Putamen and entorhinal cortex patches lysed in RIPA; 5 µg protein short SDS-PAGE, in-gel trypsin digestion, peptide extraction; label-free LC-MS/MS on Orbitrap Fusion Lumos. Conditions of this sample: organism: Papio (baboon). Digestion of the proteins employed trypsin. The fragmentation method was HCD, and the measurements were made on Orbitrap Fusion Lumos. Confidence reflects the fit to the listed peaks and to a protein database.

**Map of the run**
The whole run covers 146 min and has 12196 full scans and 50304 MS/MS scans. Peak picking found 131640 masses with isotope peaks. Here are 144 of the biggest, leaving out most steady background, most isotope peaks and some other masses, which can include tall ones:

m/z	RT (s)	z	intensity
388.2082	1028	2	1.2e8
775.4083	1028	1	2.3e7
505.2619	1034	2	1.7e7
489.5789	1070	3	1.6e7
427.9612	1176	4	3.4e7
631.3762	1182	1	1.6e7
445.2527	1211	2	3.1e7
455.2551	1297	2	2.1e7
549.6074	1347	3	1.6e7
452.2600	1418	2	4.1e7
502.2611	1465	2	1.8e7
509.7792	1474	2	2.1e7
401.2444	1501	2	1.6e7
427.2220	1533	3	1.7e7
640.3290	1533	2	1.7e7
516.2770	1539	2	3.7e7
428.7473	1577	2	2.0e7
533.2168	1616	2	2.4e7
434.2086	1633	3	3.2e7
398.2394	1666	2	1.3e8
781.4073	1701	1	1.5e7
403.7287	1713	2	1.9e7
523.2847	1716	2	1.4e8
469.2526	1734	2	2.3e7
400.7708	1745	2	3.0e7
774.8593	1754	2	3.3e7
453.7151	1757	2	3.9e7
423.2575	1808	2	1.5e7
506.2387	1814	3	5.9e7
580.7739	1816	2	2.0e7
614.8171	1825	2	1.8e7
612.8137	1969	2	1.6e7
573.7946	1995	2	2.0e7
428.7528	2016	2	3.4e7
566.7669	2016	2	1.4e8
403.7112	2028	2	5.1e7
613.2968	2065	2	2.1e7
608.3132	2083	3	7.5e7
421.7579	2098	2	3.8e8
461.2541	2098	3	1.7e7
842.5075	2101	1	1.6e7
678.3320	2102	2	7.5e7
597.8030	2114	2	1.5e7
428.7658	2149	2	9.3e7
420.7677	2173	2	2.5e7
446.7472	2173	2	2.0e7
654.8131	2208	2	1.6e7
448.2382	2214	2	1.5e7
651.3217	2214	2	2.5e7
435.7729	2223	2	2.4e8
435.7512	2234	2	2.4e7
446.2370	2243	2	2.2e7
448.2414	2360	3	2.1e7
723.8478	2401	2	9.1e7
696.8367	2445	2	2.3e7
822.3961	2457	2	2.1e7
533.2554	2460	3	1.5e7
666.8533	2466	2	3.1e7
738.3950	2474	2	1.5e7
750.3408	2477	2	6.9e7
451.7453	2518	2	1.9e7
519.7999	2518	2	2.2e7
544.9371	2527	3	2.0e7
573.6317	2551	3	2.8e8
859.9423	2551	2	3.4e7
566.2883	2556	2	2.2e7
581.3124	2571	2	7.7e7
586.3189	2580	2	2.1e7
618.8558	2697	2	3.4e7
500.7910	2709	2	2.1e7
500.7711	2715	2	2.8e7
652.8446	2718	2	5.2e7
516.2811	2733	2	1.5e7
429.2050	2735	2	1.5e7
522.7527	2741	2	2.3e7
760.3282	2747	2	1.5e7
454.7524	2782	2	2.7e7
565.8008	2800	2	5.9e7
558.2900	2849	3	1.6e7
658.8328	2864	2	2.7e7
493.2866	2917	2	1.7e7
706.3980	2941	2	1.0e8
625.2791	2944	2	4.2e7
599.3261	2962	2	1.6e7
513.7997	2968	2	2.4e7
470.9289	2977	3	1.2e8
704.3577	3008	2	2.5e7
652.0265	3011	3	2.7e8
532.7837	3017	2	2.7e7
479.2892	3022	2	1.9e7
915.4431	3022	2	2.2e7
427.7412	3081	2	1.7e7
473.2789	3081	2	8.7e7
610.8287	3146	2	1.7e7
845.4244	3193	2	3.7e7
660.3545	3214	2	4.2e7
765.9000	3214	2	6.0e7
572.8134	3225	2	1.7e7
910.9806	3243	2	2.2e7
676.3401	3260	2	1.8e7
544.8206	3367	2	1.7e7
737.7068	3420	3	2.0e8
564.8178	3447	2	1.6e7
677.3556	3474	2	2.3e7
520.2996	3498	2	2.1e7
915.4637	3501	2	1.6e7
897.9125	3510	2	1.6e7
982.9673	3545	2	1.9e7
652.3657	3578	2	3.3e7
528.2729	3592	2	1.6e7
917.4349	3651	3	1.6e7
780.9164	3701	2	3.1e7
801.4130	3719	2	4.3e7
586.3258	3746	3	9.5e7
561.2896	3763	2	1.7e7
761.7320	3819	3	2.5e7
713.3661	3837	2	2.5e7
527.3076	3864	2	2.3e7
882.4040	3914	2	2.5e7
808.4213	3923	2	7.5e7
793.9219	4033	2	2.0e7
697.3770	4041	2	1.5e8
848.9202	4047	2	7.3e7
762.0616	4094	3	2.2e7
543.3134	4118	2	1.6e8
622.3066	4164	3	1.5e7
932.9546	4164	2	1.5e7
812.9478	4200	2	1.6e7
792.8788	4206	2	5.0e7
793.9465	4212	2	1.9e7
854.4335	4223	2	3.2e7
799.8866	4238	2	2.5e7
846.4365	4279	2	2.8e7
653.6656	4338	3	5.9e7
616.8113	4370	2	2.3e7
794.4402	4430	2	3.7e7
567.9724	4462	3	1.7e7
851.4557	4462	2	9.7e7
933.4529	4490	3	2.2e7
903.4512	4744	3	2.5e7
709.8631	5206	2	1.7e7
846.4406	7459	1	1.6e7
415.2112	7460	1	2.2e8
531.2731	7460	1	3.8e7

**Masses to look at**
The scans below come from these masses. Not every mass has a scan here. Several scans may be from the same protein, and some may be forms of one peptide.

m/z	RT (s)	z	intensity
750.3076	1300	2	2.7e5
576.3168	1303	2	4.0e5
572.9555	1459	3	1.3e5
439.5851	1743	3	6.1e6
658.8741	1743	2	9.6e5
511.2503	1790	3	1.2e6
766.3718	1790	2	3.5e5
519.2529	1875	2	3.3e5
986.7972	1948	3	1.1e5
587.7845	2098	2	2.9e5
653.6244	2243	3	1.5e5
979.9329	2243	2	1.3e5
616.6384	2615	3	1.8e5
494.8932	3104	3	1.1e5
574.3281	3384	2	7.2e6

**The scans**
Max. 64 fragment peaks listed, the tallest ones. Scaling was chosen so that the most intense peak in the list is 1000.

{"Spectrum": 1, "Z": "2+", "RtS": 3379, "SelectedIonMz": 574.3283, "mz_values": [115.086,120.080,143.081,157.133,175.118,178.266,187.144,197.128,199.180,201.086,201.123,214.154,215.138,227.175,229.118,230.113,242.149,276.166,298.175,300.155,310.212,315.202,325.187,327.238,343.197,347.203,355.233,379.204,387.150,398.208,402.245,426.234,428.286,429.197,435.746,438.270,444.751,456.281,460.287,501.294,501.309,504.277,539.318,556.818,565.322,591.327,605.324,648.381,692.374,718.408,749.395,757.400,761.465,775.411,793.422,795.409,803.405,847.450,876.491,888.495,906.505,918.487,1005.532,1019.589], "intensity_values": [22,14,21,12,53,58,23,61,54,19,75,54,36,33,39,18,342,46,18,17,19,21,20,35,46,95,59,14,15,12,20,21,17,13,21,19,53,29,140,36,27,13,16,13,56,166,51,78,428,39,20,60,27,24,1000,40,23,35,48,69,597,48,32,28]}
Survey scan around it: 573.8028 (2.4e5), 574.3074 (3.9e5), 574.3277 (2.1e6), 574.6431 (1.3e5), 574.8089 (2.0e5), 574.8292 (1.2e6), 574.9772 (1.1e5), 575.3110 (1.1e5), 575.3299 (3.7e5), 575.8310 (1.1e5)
Candidate sequences:
* GAILTTMLATR [0.99]
Peak annotations: 175.118 is y1, 187.144 is internal-LT-28, 197.128 is internal-LT-18, 199.180 is internal-IL-28, 214.154 is a3, 215.138 is internal-LT, 227.175 is internal-IL, 242.149 is b3, 276.166 is y2, 327.238 is a4, 347.203 is y3, 355.233 is b4, 428.286 is a5, 438.270 is b5-18, 444.751 is y8-18^2+, 456.281 is b5, 460.287 is y4, 501.294 is y9-18^2+, 539.318 is b6-18, 565.322 is precursor-18^2+, 591.327 is y5, 692.374 is y6, 775.411 is y7-18, 793.422 is y7, 888.495 is y8-18, 906.505 is y8, 1019.589 is y9
Likely interfering peptide: AAEDLFVNIR, 2+, precursor 574.31. Ions: 143.081 is b2, 387.150 is b4, 402.245 is y3, 648.381 is y5, 761.465 is y6, 876.491 is y7, 1005.532 is y8

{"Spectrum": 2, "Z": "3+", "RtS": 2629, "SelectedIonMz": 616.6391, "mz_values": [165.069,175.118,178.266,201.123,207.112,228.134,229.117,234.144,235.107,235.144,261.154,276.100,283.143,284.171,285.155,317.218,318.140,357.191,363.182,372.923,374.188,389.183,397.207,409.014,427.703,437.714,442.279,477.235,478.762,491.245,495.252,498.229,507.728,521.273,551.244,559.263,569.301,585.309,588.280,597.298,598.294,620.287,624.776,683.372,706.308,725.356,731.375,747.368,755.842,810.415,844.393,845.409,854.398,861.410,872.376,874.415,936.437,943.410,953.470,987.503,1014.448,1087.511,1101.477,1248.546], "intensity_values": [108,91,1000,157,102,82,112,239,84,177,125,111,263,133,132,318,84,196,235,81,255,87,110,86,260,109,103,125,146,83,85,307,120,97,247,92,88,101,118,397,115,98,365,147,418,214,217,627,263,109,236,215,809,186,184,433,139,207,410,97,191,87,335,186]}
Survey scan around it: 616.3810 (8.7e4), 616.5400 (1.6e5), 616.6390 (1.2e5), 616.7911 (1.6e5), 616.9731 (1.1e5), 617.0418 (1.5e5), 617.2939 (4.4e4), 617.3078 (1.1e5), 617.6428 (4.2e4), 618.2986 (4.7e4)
Candidate sequences:
* M(+15.99)QLKPMEINPEM(+15.99)LNK [0.98]
Peak annotations: 261.154 is y2, 276.100 is b2, 374.188 is y6^2+, 389.183 is b3, 437.714 is b7^2+, 521.273 is y4, 597.298 is b5-17, 683.372 is y6-64, 747.368 is y6, 810.415 is b7-64, 844.393 is y7-17, 861.410 is y7, 874.415 is b7, 987.503 is b8

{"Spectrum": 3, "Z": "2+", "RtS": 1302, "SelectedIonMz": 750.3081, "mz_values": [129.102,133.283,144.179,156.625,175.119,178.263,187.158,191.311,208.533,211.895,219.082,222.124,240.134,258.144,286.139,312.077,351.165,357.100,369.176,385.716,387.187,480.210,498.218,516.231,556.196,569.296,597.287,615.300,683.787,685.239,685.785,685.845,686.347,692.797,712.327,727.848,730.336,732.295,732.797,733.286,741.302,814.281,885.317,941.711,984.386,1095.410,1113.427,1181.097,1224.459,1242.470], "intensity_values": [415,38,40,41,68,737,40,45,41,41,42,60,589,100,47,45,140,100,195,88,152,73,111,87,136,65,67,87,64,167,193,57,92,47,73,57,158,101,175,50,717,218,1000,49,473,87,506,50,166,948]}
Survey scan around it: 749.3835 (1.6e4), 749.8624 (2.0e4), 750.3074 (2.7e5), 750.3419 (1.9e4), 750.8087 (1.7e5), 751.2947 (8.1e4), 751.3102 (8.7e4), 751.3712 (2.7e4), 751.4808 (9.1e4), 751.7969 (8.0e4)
Candidate sequences:
* EKEEVAEEAQSGGD with a sodium ion in place of a proton (+21.982 Da); the site is not settled [0.90]
Peak annotations: 240.134 is b2-18, 258.144 is b2, 357.100 is y4, 369.176 is b3-18, 387.187 is b3, 498.218 is b4-18, 516.231 is b4, 556.196 is y6, 597.287 is b5-18, 615.300 is b5, 685.239 is y7, 685.785 is y13^2+, 741.302 is precursor-18^2+, 814.281 is y8, 885.317 is y9, 984.386 is y10, 1095.410 is y11-18, 1113.427 is y11, 1224.459 is y12-18, 1242.470 is y12

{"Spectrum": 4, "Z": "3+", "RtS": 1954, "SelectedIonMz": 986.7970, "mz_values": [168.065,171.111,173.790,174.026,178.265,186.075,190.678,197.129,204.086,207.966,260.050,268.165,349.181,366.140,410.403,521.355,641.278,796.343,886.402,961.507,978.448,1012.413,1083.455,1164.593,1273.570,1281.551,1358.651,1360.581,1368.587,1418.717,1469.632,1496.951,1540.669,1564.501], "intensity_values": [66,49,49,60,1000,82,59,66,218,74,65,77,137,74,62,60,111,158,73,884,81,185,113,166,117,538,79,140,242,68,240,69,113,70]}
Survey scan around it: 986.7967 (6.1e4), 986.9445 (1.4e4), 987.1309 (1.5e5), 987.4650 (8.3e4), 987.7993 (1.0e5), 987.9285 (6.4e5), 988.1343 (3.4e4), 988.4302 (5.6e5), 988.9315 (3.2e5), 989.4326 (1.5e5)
Candidate sequences:
* (-17.03)-QEKPTEKPAETPVATSPTATDSTSGDSSR [0.90]
Peak annotations: 268.165 is internal-PVA, 349.181 is y3, 641.278 is y13^2+, 796.343 is y8, 1012.413 is y10, 1083.455 is y11, 1281.551 is y13, 1368.587 is y14, 1418.717 is b13, 1469.632 is y15, 1540.669 is y16

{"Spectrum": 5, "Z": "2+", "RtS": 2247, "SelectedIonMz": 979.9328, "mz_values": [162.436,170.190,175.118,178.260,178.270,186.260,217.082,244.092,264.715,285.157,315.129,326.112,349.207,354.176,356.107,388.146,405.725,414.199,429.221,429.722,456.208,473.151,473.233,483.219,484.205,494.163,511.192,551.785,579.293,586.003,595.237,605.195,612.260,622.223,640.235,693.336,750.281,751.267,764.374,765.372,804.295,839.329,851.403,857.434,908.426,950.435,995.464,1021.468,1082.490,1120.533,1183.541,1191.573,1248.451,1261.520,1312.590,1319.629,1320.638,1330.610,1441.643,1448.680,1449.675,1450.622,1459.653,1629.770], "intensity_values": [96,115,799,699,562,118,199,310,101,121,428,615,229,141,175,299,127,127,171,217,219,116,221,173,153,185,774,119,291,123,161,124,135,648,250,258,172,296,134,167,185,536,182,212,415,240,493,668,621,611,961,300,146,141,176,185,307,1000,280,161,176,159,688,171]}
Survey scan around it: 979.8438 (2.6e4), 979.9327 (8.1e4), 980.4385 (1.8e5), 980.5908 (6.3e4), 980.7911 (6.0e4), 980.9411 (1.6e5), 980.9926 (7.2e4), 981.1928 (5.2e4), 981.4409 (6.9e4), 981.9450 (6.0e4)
Candidate sequences:
* NEAIQAAHDAVAQEGQC(+47.98)R [0.90]
Peak annotations: 175.118 is y1, 244.092 is b2, 315.129 is b3, 326.112 is y2, 494.163 is y4-17, 511.192 is y4, 622.223 is y5-18, 640.235 is y5, 750.281 is y6-18, 751.267 is y6-17, 839.329 is y7, 950.435 is b9, 1021.468 is b10, 1120.533 is b11, 1191.573 is b12, 1261.520 is y11, 1319.629 is b13, 1448.680 is b14, 1449.675 is b14 13C

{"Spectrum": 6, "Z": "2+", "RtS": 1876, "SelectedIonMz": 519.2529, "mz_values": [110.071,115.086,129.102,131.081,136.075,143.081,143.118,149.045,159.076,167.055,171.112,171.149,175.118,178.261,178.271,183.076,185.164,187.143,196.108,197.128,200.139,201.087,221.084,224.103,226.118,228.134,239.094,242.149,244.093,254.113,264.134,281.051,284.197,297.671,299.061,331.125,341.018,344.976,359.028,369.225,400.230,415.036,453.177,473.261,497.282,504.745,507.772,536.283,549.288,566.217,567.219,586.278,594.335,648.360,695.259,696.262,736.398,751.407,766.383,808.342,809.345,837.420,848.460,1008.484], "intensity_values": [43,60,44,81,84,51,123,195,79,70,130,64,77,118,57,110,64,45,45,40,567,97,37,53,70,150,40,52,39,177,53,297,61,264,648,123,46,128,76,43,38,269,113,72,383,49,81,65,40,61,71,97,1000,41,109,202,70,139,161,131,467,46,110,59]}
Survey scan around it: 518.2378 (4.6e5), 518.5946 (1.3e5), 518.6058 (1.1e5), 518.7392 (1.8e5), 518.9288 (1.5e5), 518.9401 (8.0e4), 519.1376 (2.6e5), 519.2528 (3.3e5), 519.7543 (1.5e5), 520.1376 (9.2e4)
Candidate sequences:
* (+42.01)-ASAGDPPAGPR [0.99]
Peak annotations: 175.118 is y1, 183.076 is b2-18, 201.087 is b2, 226.118 is internal-PAG, 244.093 is internal-AGD, 254.113 is b3-18, 297.671 is y6^2+, 331.125 is internal-SAGD, 400.230 is y4, 497.282 is y5, 594.335 is y6, 766.383 is y8, 837.420 is y9

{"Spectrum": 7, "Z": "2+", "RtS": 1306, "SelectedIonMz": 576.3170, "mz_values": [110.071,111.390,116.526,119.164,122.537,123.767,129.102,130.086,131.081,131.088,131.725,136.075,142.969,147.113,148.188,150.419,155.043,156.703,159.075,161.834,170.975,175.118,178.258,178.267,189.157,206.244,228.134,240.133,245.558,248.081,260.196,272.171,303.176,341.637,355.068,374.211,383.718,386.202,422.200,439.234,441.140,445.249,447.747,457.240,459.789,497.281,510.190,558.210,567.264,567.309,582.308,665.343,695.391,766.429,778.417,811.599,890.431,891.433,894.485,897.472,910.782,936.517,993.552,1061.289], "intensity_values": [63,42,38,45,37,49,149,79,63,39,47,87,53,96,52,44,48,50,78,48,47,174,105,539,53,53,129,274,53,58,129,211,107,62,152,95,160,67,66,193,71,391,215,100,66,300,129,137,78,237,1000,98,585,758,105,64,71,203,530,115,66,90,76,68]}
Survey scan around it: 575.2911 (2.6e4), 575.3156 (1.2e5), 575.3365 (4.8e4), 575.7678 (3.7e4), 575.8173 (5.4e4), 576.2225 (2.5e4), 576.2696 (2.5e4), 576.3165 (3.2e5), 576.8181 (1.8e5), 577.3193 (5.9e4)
Candidate sequences:
* GTVQALHAAGAR [0.99]
Peak annotations: 110.071 is immonium H, 131.081 is a2, 159.075 is b2, 175.118 is y1, 228.134 is internal-VQ, 240.133 is b3-18, 303.176 is y3, 374.211 is y4, 383.718 is y8^2+, 386.202 is b4, 445.249 is y5, 447.747 is y9^2+, 457.240 is b5, 497.281 is y10^2+, 567.309 is precursor-18^2+, 582.308 is y6, 695.391 is y7, 766.429 is y8, 778.417 is b8, 894.485 is y9, 993.552 is y10

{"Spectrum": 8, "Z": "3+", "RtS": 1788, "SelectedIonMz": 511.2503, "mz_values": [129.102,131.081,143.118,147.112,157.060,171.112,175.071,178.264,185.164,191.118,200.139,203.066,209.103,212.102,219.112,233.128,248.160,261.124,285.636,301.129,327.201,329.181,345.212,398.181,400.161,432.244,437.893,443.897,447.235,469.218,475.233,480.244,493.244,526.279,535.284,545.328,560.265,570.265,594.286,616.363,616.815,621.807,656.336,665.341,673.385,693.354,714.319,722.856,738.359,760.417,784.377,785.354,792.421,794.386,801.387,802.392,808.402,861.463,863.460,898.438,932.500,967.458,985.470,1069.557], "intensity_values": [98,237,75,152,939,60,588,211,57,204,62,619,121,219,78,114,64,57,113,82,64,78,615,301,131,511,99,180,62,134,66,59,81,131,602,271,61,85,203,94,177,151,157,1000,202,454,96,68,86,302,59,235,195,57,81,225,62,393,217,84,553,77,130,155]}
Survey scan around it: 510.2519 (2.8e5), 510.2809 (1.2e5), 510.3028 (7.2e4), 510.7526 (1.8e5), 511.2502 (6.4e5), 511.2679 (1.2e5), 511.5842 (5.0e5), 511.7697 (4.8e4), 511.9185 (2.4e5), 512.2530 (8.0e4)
Candidate sequences:
* SDPYHATSGALSPTK [0.99]
Peak annotations: 129.102 is y1-18, 147.112 is y1, 175.071 is a2, 203.066 is b2, 209.103 is internal-HA, 233.128 is internal-PY-28, 248.160 is y2, 261.124 is internal-PY, 301.129 is internal-YH, 327.201 is y3-18, 345.212 is y3, 398.181 is internal-PYH, 432.244 is y4, 443.897 is y13^3+, 469.218 is internal-PYHA, 526.279 is y11-18^2+, 535.284 is y11^2+, 545.328 is y5, 570.265 is internal-PYHAT, 616.363 is y6, 616.815 is y12^2+, 656.336 is y13-18^2+, 665.341 is y13^2+, 673.385 is y7, 722.856 is y14^2+, 760.417 is y8, 861.463 is y9, 932.500 is y10, 1069.557 is y11
Likely interfering peptide: GTAVVNGEFK, 2+, precursor 511.27. Ions: 329.181 is b4, 480.244 is y4, 594.286 is y5, 693.354 is y6, 792.421 is y7, 863.460 is y8

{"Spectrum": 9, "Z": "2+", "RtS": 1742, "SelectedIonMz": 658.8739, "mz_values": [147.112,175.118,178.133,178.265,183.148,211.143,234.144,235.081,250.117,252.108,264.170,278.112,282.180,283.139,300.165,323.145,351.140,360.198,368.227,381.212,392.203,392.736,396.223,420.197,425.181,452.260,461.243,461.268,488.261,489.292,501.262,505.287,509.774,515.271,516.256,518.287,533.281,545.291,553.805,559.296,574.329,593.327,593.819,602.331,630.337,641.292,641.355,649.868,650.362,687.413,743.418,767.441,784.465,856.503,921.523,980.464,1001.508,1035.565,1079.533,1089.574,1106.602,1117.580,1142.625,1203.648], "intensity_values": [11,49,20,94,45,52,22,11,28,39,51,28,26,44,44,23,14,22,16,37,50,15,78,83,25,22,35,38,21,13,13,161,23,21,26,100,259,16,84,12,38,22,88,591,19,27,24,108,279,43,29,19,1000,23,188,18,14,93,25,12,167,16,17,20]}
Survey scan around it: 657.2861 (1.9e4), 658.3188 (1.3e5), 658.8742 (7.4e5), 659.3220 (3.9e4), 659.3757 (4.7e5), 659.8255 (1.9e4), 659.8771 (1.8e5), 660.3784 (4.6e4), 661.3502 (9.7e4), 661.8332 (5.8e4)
Candidate sequences:
* LPANHPLLTGQR [0.99]
Peak annotations: 175.118 is y1, 183.148 is a2, 211.143 is b2, 252.108 is internal-NH, 264.170 is b3-18, 282.180 is b3, 283.139 is internal-PAN, 323.145 is internal-ANH, 360.198 is y3, 368.227 is a4, 392.736 is y7^2+, 396.223 is b4, 420.197 is internal-PANH, 452.260 is y8-18^2+, 461.243 is y4, 461.268 is y8^2+, 505.287 is a5, 509.774 is y9-17^2+, 515.271 is b5-18, 516.256 is b5-17, 518.287 is y9^2+, 533.281 is b5, 545.291 is y10-17^2+, 553.805 is y10^2+, 574.329 is y5, 593.327 is y11-18^2+, 593.819 is y11-17^2+, 602.331 is y11^2+, 630.337 is b6, 649.868 is precursor-18^2+, 650.362 is precursor-17^2+, 687.413 is y6, 743.418 is b7, 767.441 is y7-17, 784.465 is y7, 856.503 is b8, 921.523 is y8, 1035.565 is y9, 1089.574 is y10-17, 1106.602 is y10, 1142.625 is b11, 1203.648 is y11

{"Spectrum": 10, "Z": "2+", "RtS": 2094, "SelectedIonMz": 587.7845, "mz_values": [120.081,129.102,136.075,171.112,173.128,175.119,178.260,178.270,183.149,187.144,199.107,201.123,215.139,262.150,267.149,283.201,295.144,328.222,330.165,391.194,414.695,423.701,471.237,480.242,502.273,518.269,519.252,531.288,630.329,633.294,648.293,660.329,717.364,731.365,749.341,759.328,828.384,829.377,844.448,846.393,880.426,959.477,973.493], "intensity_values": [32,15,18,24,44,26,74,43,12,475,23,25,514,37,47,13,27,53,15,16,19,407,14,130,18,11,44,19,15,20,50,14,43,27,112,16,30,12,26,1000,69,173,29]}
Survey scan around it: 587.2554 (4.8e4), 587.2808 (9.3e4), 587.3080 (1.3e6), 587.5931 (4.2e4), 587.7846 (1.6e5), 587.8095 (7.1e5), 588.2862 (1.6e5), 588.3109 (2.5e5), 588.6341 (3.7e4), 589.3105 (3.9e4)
Candidate sequences:
* FFYSQGAQAR [0.90]
Peak annotations: 120.081 is immonium F, 136.075 is immonium Y, 175.119 is y1, 267.149 is a2, 295.144 is b2, 502.273 is y5, 630.329 is y6, 717.364 is y7, 880.426 is y8
Likely interfering peptide: TLLPTEQESR, 2+, precursor 587.31. Ions: 215.139 is b2, 262.150 is y2, 328.222 is b3, 391.194 is y3, 519.252 is y4, 648.293 is y5, 749.341 is y6, 846.393 is y7, 959.477 is y8

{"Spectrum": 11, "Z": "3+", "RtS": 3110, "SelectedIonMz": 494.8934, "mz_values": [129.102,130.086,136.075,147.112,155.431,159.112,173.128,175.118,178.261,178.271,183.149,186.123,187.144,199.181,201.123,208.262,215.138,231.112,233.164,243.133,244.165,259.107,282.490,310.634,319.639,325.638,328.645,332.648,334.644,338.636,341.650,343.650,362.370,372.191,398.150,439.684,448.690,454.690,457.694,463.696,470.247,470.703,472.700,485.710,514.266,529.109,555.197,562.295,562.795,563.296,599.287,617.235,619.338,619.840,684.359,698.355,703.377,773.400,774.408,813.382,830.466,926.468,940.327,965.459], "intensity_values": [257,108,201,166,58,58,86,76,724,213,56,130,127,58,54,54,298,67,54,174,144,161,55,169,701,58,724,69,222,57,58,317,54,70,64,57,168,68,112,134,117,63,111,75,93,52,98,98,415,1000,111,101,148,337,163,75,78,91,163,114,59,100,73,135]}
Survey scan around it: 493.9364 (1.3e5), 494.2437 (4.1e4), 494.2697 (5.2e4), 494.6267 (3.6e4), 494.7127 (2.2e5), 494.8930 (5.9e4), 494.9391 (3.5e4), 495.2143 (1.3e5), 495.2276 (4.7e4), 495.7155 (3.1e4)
Candidate sequences:
* MDYFLDVESAHR [0.90]
Peak annotations: 136.075 is immonium Y, 175.118 is y1, 470.247 is y4, 599.287 is y5, 698.355 is y6, 813.382 is y7, 926.468 is y8

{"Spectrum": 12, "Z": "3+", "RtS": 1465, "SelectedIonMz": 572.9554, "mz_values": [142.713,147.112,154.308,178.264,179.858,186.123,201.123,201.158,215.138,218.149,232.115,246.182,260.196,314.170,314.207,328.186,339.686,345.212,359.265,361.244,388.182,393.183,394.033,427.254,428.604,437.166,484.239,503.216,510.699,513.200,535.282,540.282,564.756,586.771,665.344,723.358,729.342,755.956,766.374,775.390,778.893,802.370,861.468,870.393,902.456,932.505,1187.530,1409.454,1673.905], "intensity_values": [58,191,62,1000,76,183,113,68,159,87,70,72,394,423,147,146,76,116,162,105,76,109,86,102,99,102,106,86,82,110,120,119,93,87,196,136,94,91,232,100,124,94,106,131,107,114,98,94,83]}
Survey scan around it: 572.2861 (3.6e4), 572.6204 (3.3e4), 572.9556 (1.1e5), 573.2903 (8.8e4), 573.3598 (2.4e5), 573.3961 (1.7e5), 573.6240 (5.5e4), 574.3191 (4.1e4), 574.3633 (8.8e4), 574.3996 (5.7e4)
Relative to scan 8, this peptide measures about 185.12 Da heavier. The peaks in common include scan 8's y1, y3, y9, y10, y11^2+ and y13^2+. Moved by the same mass: that scan's b2 to 388.182 (b4 here).
Candidate sequences:
* GKSDPYHATSGALSPTK [0.99]
Peak annotations: 147.112 is y1, 186.123 is b2, 328.186 is y3-17, 345.212 is y3, 388.182 is b4, 393.183 is b7^2+, 535.282 is y11^2+, 586.771 is b12^2+, 665.344 is y13^2+, 766.374 is y15^2+, 861.468 is y9, 932.505 is y10

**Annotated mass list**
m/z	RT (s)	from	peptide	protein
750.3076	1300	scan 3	EKEEVAEEAQSGGD with a sodium ion in place of a proton (+21.982 Da); the site is not settled	Gamma-synuclein (A0A096P4D2)
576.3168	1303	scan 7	GTVQALHAAGAR	DCXR
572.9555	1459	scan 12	GKSDPYHATSGALSPTK	GJA1
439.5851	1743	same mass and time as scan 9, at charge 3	LPANHPLLTGQR	ATP6V1A
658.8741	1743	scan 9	LPANHPLLTGQR	ATP6V1A
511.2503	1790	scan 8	SDPYHATSGALSPTK	GJA1
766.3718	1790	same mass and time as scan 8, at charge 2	SDPYHATSGALSPTK	GJA1
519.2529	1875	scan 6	(+42.01)-ASAGDPPAGPR	RAB3D
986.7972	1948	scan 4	(-17.03)-QEKPTEKPAETPVATSPTATDSTSGDSSR	RAD23B
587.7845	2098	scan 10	FFYSQGAQAR	PHACTR1
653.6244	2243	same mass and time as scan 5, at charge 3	NEAIQAAHDAVAQEGQC(+47.98)R	UCHL1
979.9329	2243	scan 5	NEAIQAAHDAVAQEGQC(+47.98)R	UCHL1
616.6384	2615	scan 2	M(+15.99)QLKPMEINPEM(+15.99)LNK	UCHL1
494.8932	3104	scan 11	MDYFLDVESAHR	PHACTR1
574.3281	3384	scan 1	GAILTTMLATR	CAMK2A

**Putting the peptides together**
- Scans 2 and 5: 2 peptides of Ubiquitin carboxyl-terminal hydrolase (UCHL1, A0A096MWM7, Papio anubis). These scans cover residues 121-135 and 256-273 of its 343 residues.
- Scans 8 and 12: 2 peptides of Gap junction protein (GJA1, A0A8I5NEY0, Papio anubis). These scans cover residues 242-258 of its 382 residues.
- Scans 10 and 11: 2 peptides of Phosphatase and actin regulator (PHACTR1, A0A8I5NBK4, Papio anubis). These scans cover residues 6-17 and 27-36 of its 580 residues.